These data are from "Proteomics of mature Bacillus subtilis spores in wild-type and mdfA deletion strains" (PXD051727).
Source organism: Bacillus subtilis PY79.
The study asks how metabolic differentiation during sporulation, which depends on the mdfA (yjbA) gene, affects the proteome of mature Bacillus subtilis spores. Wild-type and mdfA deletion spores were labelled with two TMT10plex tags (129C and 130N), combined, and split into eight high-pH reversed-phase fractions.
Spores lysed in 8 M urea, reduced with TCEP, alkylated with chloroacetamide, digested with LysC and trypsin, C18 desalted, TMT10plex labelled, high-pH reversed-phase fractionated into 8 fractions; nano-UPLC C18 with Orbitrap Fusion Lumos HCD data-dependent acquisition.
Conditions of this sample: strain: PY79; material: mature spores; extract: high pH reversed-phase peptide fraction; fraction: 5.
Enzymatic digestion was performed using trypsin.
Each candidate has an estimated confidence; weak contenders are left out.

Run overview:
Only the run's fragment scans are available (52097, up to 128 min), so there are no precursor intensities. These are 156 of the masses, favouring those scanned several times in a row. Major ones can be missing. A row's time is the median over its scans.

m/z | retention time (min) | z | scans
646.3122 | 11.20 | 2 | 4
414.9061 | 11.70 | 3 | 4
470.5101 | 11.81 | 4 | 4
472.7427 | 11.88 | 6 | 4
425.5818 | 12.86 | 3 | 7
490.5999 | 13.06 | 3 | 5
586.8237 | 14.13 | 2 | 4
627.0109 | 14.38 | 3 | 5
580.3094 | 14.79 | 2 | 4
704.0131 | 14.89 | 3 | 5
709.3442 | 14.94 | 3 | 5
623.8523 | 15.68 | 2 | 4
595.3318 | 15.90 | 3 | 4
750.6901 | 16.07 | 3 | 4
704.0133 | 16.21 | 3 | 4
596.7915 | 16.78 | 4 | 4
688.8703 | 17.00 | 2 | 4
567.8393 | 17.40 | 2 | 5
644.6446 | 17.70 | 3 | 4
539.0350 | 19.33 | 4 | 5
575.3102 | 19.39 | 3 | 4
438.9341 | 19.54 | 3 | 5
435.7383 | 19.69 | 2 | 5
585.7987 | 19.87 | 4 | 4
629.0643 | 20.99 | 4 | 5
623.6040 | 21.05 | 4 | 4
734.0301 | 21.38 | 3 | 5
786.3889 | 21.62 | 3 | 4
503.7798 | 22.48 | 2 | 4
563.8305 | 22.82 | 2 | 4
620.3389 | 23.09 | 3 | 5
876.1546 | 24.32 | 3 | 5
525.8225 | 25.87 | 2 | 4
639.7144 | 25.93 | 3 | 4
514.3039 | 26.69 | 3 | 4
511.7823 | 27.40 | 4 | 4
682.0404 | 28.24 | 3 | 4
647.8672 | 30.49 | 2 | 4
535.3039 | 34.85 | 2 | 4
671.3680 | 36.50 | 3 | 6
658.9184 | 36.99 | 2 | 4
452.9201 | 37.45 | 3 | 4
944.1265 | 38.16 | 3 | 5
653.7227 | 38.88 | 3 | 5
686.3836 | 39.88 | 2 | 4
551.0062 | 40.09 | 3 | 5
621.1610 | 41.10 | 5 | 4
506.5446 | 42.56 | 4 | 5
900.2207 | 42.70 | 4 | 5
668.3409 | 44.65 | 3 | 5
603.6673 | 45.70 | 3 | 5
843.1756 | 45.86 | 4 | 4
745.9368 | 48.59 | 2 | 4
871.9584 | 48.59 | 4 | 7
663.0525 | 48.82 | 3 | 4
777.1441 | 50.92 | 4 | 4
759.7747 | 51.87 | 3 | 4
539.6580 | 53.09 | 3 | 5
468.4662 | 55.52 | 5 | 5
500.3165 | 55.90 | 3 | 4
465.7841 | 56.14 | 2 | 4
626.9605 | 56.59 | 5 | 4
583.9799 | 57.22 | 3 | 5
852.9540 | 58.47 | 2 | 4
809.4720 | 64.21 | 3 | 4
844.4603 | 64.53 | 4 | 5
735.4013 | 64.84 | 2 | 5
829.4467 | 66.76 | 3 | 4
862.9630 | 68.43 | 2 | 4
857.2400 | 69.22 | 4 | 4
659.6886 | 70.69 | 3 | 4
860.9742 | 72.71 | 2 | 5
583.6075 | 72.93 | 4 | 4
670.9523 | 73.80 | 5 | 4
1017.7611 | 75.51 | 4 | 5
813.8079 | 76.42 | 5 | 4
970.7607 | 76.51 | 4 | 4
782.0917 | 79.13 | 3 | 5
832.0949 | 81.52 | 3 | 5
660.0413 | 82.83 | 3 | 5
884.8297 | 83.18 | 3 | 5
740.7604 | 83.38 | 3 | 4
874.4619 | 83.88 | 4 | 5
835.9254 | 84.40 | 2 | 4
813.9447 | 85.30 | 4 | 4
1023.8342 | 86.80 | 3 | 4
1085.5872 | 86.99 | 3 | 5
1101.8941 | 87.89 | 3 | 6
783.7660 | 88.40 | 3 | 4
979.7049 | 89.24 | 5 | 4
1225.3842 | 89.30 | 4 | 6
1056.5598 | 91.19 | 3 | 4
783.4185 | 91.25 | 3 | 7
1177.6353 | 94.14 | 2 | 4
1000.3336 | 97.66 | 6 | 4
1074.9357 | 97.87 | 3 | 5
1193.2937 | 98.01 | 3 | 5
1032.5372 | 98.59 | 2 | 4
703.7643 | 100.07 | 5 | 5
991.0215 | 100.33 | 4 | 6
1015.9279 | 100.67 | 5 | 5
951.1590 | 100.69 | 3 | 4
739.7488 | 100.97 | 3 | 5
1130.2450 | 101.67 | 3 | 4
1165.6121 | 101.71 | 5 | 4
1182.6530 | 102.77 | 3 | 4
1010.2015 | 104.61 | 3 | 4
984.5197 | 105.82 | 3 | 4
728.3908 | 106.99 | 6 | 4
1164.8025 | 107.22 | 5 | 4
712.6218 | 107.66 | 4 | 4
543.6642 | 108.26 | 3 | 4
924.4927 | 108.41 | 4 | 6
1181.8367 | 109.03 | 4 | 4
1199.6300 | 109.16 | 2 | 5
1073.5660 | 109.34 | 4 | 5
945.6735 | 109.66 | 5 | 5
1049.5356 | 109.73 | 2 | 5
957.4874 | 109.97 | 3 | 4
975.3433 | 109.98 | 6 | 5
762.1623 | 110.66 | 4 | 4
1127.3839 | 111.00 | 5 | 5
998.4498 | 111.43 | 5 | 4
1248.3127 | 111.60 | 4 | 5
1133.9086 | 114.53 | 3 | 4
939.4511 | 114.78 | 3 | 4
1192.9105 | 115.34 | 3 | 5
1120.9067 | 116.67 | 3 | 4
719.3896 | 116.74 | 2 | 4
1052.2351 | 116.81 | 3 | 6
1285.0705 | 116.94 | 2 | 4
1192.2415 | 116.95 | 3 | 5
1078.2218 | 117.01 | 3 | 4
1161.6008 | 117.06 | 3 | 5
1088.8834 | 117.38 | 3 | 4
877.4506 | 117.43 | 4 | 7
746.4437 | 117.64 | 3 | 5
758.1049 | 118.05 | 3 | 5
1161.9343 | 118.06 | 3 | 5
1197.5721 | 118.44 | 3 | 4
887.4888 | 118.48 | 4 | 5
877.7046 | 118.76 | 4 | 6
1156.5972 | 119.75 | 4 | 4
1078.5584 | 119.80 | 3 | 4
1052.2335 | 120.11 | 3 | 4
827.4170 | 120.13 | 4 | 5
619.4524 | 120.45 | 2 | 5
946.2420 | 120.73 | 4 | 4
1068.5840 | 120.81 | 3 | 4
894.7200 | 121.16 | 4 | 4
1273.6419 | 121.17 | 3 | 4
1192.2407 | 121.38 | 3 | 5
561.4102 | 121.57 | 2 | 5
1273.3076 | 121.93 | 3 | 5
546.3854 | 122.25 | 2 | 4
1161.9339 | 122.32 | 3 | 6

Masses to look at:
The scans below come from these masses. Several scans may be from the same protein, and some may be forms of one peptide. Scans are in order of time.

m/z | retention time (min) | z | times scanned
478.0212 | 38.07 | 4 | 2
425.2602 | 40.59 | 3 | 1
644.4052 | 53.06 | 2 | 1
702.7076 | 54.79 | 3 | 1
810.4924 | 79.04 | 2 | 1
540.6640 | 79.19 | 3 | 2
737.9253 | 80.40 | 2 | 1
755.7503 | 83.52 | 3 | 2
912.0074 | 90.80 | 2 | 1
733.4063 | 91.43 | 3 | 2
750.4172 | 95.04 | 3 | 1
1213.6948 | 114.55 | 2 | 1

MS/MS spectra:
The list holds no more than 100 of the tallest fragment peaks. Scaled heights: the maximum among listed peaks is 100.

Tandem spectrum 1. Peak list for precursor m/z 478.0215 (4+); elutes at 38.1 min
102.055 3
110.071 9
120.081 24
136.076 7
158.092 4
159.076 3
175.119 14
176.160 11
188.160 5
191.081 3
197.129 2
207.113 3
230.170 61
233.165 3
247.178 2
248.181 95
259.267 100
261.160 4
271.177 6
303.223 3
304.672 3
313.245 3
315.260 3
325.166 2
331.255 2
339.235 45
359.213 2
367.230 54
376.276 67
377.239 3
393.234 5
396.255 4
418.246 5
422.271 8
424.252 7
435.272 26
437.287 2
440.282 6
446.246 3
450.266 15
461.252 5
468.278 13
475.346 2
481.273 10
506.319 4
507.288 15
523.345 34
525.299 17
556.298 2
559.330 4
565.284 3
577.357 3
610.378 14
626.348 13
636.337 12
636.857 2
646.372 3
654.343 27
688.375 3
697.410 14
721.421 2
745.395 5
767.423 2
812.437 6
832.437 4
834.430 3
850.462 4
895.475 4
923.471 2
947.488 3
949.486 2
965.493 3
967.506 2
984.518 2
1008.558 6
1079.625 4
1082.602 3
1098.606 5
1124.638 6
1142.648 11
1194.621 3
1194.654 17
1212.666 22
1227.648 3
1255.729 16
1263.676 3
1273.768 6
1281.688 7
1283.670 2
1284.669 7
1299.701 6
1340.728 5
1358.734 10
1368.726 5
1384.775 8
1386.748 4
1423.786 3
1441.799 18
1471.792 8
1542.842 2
Fragment matches: -
Candidates, best first: not identified

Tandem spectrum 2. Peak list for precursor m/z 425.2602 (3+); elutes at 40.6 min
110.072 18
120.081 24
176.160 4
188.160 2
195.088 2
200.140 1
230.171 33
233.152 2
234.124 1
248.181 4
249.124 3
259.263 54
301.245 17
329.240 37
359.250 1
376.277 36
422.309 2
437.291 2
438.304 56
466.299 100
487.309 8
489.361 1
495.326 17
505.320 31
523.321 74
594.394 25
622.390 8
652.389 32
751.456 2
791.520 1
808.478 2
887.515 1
Fragment matches: {"466.30": "b2", "523.32": "b3", "438.30": "a2", "329.24": "b1", "376.28": "y1", "230.17": "whole tag", "652.39": "y3", "505.32": "y2", "594.39": "a4", "120.08": "immonium F", "110.07": "immonium H", "301.25": "a1", "495.33": "a3", "622.39": "b4", "487.31": "y2-H2O", "751.46": "y4", "195.09": "int. HG", "808.48": "y5", "359.25": "y1-NH3"}
Candidates, best first:
- (tmt)-VHGVFEK(tmt): confident

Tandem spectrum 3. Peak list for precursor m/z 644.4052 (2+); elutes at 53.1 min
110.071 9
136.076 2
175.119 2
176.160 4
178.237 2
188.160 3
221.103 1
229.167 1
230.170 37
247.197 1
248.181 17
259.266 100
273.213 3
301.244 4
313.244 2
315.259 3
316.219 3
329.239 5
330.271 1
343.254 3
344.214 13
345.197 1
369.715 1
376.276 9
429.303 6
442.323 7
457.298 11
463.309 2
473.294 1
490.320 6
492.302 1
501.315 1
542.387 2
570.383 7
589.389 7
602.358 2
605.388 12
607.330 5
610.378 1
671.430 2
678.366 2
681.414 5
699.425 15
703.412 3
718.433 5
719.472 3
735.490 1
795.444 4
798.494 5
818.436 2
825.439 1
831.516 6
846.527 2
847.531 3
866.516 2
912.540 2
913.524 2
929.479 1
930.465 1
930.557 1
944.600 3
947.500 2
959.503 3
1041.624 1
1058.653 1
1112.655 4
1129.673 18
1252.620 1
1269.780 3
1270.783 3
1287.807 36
Fragment matches: {"230.17": "whole tag", "1287.81": "precursor", "699.43": "b4", "344.21": "b1", "457.30": "b2", "376.28": "y1", "589.39": "y3", "570.38": "b3", "490.32": "y2", "429.30": "a2", "831.52": "y5", "718.43": "y4", "798.49": "b5", "681.41": "b4-H2O", "316.22": "a1", "944.60": "y6", "912.54": "b6", "671.43": "a4", "542.39": "a3", "473.29": "y2-NH3"}
Candidates, best first:
- (tmt)-NLLEVNK(tmt): confident
Likely also present: (tmt)-VYDAFSK(tmt)/2 at m/z 644.37, with y2 463.31, b2 492.30, b3 607.33, y3 610.38, b4 678.37, b5 825.44, y6 959.50

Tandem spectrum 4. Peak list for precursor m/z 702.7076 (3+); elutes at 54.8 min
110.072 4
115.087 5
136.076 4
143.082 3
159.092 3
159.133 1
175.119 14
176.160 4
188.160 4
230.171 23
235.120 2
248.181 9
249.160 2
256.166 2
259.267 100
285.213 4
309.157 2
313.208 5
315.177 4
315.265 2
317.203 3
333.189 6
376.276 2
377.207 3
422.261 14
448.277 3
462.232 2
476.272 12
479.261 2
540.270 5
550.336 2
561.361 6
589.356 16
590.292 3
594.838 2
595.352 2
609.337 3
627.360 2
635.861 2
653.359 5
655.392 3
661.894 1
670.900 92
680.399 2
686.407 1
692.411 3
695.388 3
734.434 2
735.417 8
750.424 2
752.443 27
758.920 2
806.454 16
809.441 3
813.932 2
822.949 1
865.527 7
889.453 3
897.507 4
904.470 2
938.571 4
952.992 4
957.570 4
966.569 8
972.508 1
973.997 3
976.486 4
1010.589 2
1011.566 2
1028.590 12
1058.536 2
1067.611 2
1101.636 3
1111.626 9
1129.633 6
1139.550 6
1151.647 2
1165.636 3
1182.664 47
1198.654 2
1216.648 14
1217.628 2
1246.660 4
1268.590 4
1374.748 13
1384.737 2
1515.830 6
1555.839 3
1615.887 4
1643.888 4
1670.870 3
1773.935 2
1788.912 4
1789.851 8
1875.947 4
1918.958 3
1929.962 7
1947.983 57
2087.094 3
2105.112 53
Fragment matches: {"2105.11": "precursor", "230.17": "whole tag", "175.12": "y1", "1111.63": "b5-H2O", "966.57": "b4", "1129.63": "b5", "1139.55": "y9", "1515.83": "b8", "333.19": "y3", "976.49": "y8", "136.08": "immonium Y", "1615.89": "a9", "315.18": "y3-H2O", "1268.59": "y10", "938.57": "a4", "1788.91": "y12", "1643.89": "b9", "317.20": "b1", "1101.64": "a5", "889.45": "y7", "590.29": "y5", "159.09": "immonium W", "1198.65": "b6-H2O", "813.93": "b9-NH3++", "1384.74": "b7-H2O", "462.23": "y4"}
Candidates, best first:
- (tmt)-SYK(tmt)EYSWLQESAR selected as M+1: probable

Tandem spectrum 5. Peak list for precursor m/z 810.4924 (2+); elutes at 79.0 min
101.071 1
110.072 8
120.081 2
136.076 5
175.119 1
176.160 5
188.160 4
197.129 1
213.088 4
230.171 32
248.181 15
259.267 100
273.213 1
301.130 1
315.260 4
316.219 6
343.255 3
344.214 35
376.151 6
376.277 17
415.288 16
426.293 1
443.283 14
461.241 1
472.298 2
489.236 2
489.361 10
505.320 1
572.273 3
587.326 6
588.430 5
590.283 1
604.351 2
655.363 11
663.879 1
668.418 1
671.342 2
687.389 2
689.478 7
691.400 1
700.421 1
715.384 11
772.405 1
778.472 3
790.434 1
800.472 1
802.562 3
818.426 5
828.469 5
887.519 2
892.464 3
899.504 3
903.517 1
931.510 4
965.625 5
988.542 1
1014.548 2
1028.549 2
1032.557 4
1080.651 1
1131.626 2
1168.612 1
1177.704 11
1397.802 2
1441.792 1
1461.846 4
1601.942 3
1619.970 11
Fragment matches: {"344.21": "b1", "230.17": "whole tag", "376.28": "y1", "415.29": "a2", "443.28": "b2", "655.36": "b4", "1177.70": "y8", "489.36": "y2", "689.48": "y4", "316.22": "a1", "376.15": "int. PDY", "818.43": "b5", "136.08": "immonium Y", "588.43": "y3", "965.63": "y6", "1032.56": "b7", "931.51": "b6", "802.56": "y5", "489.24": "int. PDYL", "1014.55": "b7-H2O", "1131.63": "b8", "790.43": "a5", "590.28": "int. PDYLT", "903.52": "a6", "1080.65": "y7"}
Candidates, best first:
- (tmt)-NVPDYLTVLK(tmt): confident

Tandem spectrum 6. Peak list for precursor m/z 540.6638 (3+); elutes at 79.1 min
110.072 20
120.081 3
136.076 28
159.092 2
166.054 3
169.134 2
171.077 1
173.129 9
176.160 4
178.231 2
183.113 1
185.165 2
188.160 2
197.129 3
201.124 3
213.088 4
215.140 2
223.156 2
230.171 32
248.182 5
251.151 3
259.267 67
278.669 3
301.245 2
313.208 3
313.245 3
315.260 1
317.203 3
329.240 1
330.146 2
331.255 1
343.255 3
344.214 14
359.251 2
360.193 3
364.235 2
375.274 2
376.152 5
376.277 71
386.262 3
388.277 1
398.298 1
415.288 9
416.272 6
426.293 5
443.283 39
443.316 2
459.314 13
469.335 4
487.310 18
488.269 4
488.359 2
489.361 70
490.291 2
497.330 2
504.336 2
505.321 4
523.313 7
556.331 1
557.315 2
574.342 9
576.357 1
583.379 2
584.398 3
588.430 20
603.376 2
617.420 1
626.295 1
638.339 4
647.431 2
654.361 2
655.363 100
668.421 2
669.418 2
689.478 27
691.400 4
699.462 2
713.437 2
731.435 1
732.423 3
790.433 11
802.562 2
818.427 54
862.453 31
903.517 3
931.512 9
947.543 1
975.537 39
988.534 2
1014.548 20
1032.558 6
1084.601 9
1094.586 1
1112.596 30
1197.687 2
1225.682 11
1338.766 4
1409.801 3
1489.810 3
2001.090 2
Same neutral mass as scan 5, in a different charge state and at about the same time. Recurring here: that scan's b5, b6, b7, y1, y2, y3, y4 and y5.
Fragment matches: {"655.36": "b4", "376.28": "y1", "489.36": "y2", "818.43": "b5", "443.28": "b2", "230.17": "whole tag", "136.08": "immonium Y", "689.48": "y4", "1014.55": "b7-H2O", "588.43": "y3", "344.21": "b1", "790.43": "a5", "415.29": "a2", "931.51": "b6", "173.13": "int. TV-CO", "523.31": "b3-NH3", "1032.56": "b7", "376.15": "int. PDY", "638.34": "b4-NH3", "213.09": "int. PD", "197.13": "int. VP", "201.12": "int. TV", "903.52": "a6", "359.25": "y1-NH3", "215.14": "int. LT", "169.13": "int. VP-CO", "802.56": "y5", "183.11": "int. TV-H2O"}
Candidates, best first:
- (tmt)-NVPDYLTVLK(tmt): confident

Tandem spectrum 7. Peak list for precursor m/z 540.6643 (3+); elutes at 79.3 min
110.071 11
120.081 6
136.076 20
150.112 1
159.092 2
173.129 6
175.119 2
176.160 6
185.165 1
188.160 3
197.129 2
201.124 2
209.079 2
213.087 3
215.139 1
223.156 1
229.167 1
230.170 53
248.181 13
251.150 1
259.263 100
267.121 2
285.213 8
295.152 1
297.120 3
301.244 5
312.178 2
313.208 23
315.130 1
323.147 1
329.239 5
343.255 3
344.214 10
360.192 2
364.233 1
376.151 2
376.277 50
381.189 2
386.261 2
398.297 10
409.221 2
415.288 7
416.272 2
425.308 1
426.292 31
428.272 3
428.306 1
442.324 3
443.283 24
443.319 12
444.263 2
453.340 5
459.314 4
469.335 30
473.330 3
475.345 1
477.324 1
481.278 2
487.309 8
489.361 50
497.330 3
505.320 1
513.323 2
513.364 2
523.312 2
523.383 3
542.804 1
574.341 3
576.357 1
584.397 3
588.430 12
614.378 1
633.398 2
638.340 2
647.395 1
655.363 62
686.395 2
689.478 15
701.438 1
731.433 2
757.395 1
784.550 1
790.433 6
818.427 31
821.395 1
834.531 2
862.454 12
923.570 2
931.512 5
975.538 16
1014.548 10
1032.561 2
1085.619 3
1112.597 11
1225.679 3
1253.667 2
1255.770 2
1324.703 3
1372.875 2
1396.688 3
Same neutral mass as scan 5, at another charge and at about the same time. Shared peaks include that scan's b4, b5, b6, b7, y1, y2, y3 and y4.
Fragment matches: {"655.36": "b4", "230.17": "whole tag", "489.36": "y2", "376.28": "y1", "818.43": "b5", "443.28": "b2", "136.08": "immonium Y", "689.48": "y4", "588.43": "y3", "344.21": "b1", "1014.55": "b7-H2O", "415.29": "a2", "790.43": "a5", "931.51": "b6", "376.15": "int. PDY", "523.31": "b3-NH3", "638.34": "b4-NH3", "1032.56": "b7", "784.55": "y5-H2O"}
Candidates, best first:
- (tmt)-NVPDYLTVLK(tmt): confident

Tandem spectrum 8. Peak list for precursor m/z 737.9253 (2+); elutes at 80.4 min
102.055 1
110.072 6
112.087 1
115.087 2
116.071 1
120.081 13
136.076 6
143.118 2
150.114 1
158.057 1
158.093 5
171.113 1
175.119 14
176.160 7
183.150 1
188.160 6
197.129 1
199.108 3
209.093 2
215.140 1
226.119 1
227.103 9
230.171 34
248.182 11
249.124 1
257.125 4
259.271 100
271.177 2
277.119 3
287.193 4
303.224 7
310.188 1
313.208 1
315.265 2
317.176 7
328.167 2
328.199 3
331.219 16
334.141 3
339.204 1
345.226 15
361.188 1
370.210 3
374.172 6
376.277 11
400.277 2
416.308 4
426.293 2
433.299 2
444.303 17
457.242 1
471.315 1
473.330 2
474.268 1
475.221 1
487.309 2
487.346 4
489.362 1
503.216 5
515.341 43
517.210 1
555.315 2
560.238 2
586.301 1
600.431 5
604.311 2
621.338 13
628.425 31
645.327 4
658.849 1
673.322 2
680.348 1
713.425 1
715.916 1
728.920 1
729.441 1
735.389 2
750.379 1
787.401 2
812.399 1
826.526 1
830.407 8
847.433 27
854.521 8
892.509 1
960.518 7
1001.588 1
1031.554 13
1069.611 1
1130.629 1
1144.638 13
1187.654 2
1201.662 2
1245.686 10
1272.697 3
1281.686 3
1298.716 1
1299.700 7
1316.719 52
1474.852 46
Fragment matches: {"1474.85": "precursor", "515.34": "b3", "230.17": "whole tag", "628.43": "b4", "847.43": "y7", "444.30": "b2", "331.22": "b1", "345.23": "y3", "175.12": "y1", "1031.55": "y9", "1144.64": "y10", "120.08": "immonium F", "621.34": "y5", "854.52": "b6", "830.41": "y7-NH3", "303.22": "a1", "960.52": "y8", "374.17": "int. PEF", "503.22": "int. PEFE", "158.09": "y1-NH3", "600.43": "a4", "487.35": "a3", "416.31": "a2", "334.14": "int. FEG", "328.20": "y3-NH3", "673.32": "int. PEFEGL", "560.24": "int. PEFEG", "604.31": "y5-NH3", "1187.65": "b9", "426.29": "b2-H2O", "271.18": "y2-NH3", "474.27": "y4", "1001.59": "b7", "1130.63": "b8", "457.24": "y4-NH3", "826.53": "a6", "102.06": "immonium E", "728.92": "precursor-H2O++", "112.09": "immonium R-NH3", "750.38": "y6"}
Candidates, best first:
- (tmt)-TLAIPEFEGLR: confident

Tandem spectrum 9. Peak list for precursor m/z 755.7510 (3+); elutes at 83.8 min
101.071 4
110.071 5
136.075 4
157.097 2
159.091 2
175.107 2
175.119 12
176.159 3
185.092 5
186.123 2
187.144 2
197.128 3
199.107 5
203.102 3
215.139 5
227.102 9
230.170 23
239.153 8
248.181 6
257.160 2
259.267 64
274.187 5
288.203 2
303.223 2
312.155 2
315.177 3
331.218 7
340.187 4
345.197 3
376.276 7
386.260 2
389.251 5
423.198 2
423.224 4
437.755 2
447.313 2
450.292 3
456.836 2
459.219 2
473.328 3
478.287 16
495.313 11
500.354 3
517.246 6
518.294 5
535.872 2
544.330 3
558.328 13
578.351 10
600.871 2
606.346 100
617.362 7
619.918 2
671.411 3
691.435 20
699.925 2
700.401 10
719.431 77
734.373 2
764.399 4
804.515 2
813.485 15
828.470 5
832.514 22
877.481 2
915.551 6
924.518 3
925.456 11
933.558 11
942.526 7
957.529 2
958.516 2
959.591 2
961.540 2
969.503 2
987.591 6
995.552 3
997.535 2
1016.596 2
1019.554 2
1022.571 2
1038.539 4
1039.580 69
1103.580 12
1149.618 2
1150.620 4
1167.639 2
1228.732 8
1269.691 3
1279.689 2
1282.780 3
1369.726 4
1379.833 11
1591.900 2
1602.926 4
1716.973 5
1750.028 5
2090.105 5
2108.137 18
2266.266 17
Fragment matches: {"606.35": "b3", "719.43": "b4", "1039.58": "y9-CH4SO", "230.17": "whole tag", "832.51": "b5", "691.44": "a4", "478.29": "b2", "813.49": "y7-CH4SO", "175.12": "y1", "1103.58": "y9", "933.56": "b6", "578.35": "a3", "700.40": "y6-CH4SO", "617.36": "y5", "942.53": "y8-CH4SO", "331.22": "b1", "915.55": "b6-H2O", "518.29": "y4", "389.25": "y3", "1369.73": "y12-CH4SO", "340.19": "int. PEL", "101.07": "immonium Q", "764.40": "y6", "450.29": "a2", "804.52": "a5", "1167.64": "y10-CH4SO", "186.12": "y3-H2O++", "1016.60": "b7-H2O", "877.48": "y7", "303.22": "a1", "288.20": "y2"}
Candidates, best first:
- (tmt)-TFQIITTQPELM(ox)VETIR: confident

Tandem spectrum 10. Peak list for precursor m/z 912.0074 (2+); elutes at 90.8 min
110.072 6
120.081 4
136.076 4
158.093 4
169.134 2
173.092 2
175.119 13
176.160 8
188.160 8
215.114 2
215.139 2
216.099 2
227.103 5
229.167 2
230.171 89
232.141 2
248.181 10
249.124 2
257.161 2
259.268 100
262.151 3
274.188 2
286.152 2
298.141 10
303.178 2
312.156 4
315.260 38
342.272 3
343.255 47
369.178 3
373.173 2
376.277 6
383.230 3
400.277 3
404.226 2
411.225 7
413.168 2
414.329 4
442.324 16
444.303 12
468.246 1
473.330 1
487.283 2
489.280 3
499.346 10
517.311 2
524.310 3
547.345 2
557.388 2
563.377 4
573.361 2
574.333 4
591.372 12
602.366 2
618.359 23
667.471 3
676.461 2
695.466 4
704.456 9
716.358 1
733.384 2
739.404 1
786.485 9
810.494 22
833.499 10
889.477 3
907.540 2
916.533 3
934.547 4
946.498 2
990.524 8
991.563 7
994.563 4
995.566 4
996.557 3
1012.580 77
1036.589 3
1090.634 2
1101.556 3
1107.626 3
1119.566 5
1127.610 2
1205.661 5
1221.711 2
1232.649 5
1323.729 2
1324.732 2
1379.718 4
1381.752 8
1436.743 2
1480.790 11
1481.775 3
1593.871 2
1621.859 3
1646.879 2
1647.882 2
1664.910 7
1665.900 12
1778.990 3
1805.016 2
Fragment matches: {"230.17": "whole tag", "343.26": "b1", "315.26": "a1", "618.36": "y6", "175.12": "y1", "591.37": "b3", "444.30": "b2", "833.50": "b5", "704.46": "b4", "990.52": "y10", "991.56": "b7", "1232.65": "y12", "1119.57": "y11", "1205.66": "b9", "158.09": "y1-NH3", "120.08": "immonium F", "1379.72": "y13", "563.38": "a3", "934.55": "b6", "1101.56": "y11-H2O", "889.48": "y9", "916.53": "b6-H2O", "676.46": "a4", "733.38": "y7", "1090.63": "b8", "303.18": "y3", "373.17": "int. TGVD", "573.36": "b3-H2O", "517.31": "y5", "215.11": "y2-NH3", "404.23": "y4", "286.15": "y3-NH3", "232.14": "y2", "716.36": "y7-NH3"}
Candidates, best first:
- (tmt)-ITFLETGVDTLTAGR: confident

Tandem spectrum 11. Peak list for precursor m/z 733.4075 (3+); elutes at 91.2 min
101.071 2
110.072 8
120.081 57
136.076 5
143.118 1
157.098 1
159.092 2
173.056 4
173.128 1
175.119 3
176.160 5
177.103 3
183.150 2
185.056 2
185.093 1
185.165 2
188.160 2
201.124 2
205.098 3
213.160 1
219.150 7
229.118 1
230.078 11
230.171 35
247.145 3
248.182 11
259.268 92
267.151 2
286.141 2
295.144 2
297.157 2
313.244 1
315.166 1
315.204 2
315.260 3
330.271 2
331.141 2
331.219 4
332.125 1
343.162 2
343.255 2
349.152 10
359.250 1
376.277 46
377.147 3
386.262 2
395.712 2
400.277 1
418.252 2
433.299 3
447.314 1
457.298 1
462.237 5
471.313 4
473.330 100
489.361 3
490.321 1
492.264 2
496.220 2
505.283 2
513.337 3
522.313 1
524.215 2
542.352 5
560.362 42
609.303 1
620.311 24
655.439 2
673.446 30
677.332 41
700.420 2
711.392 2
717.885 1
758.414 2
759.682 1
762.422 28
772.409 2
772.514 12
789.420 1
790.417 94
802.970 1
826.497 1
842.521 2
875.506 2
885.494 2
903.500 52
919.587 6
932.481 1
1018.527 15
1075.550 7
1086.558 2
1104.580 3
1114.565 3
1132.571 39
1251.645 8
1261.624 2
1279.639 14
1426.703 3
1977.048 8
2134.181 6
Fragment matches: {"473.33": "y2", "790.42": "b6", "120.08": "immonium F", "903.50": "b7", "376.28": "y1", "560.36": "y3", "677.33": "b5", "1132.57": "b10", "230.17": "whole tag", "673.45": "y4", "762.42": "a6", "620.31": "b4", "1018.53": "b8", "1279.64": "b11", "772.51": "y5", "230.08": "int. N(deam)GG", "1251.65": "a11", "1075.55": "b9", "219.15": "int. FV-CO", "919.59": "y6", "542.35": "y3-H2O", "331.22": "b1", "173.06": "int. DG", "247.15": "int. FV", "377.15": "int. N(deam)GGF", "1114.57": "b10-H2O", "177.10": "int. GF-CO", "205.10": "int. GF", "1104.58": "a10", "1426.70": "b12", "343.16": "int. IN(deam)GG", "185.17": "int. VL-CO", "875.51": "a7", "286.14": "int. DGI", "267.15": "int. FF-CO", "201.12": "int. LS", "505.28": "b3", "772.41": "b6-H2O", "418.25": "b2", "295.14": "int. FF", "1261.62": "b11-H2O", "655.44": "y4-H2O", "885.49": "b7-H2O", "359.25": "y1-NH3", "185.09": "int. SP", "173.13": "int. LS-CO", "213.16": "int. VL", "157.10": "int. SP-CO", "229.12": "int. IN(deam)"}
Candidates, best first:
- (tmt)-TSSDGIIN(deam)GGFFVLSPK(tmt): confident

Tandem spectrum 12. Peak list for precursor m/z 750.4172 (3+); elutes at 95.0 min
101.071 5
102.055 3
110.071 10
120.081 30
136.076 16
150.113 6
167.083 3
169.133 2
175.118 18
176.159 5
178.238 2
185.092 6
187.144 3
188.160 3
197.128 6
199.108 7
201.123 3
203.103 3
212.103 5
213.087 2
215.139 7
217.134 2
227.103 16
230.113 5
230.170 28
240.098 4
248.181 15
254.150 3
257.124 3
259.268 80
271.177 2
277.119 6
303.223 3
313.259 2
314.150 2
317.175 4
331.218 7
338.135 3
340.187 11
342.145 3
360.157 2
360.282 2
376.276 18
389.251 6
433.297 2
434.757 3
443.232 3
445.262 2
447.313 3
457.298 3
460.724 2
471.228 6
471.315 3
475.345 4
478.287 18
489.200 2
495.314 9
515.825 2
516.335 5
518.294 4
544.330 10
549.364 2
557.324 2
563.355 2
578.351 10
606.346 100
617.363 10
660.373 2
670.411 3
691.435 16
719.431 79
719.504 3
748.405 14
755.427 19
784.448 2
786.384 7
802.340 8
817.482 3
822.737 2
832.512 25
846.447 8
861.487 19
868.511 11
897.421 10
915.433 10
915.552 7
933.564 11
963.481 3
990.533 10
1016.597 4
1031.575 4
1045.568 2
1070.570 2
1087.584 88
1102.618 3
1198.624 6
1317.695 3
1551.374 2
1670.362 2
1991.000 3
Against scan 9, this peptide measures about 16.00 Da lighter. The peaks in common include that scan's b3, b4, b5, b6, y1, y3, y4 and y5. Moved by the same mass: scan 9's y6 to 748.41, y7 to 861.49, y9 to 1087.58.
Fragment matches: {"606.35": "b3", "1087.58": "y9", "719.43": "b4", "120.08": "immonium F", "230.17": "whole tag", "832.51": "b5", "861.49": "y7", "175.12": "y1", "478.29": "b2", "227.10": "int. PE", "691.44": "a4", "748.41": "y6", "340.19": "int. PEL", "933.56": "b6", "990.53": "y8", "617.36": "y5", "578.35": "a3", "915.55": "b6-H2O", "215.14": "int. IT", "331.22": "b1", "199.11": "int. PE-CO", "1198.62": "y10-NH3", "197.13": "int. IT-H2O", "389.25": "y3", "185.09": "int. TT-H2O", "471.23": "int. PELM", "230.11": "int. TQ", "101.07": "immonium Q", "212.10": "int. TQ-H2O", "518.29": "y4", "1016.60": "b7-H2O", "187.14": "int. IT-CO", "203.10": "int. TT", "102.06": "immonium E", "303.22": "a1", "360.16": "int. MVE", "271.18": "y2-NH3"}
Candidates, best first:
- (tmt)-TFQIITTQPELMVETIR: confident

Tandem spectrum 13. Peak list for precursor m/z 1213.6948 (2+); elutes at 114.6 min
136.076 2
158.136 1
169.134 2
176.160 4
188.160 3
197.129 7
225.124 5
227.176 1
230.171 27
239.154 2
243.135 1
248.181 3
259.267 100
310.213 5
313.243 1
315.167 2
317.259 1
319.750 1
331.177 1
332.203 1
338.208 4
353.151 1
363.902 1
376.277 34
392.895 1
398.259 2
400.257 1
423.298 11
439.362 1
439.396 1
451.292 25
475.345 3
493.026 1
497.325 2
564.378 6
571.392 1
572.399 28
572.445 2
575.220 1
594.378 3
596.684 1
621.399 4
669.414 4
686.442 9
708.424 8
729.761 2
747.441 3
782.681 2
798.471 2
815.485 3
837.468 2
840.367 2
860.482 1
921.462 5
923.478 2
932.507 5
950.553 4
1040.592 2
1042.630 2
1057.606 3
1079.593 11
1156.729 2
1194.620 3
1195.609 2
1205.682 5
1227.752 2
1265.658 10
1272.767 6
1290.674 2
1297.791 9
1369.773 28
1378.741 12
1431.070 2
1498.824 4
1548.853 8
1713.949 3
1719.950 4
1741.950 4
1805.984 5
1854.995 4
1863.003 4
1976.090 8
Fragment matches: -
Candidates, best first: no confident match

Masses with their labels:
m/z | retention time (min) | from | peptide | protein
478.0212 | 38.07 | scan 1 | not assigned | -
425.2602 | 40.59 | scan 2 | (tmt)-VHGVFEK(tmt) | menG
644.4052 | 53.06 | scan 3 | (tmt)-NLLEVNK(tmt) | yfnH
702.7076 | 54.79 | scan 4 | (tmt)-SYK(tmt)EYSWLQESAR selected as M+1 | menG
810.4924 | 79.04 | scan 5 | (tmt)-NVPDYLTVLK(tmt) | menG
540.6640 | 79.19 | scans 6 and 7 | (tmt)-NVPDYLTVLK(tmt) | menG
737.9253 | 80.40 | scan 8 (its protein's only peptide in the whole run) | (tmt)-TLAIPEFEGLR | yqhH (rests on one peptide)
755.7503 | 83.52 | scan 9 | (tmt)-TFQIITTQPELM(ox)VETIR | ydeO
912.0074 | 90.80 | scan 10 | (tmt)-ITFLETGVDTLTAGR | yfnH
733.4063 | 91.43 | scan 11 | (tmt)-TSSDGIIN(deam)GGFFVLSPK(tmt) | yfnH
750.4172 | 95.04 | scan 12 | (tmt)-TFQIITTQPELMVETIR | ydeO
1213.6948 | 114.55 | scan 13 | not assigned | -

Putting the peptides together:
- Scans 2, 4, 5, 6 and 7: 3 peptides of Demethylmenaquinone methyltransferase (menG, P31113). These scans cover residues 9-15, 128-137 and 184-196 of its 233 residues.
- Scans 3, 10 and 11: 3 peptides of Probable glucose-1-phosphate cytidylyltransferase (yfnH, O06486). These scans cover residues 94-108, 176-192 and 236-242 of its 254 residues.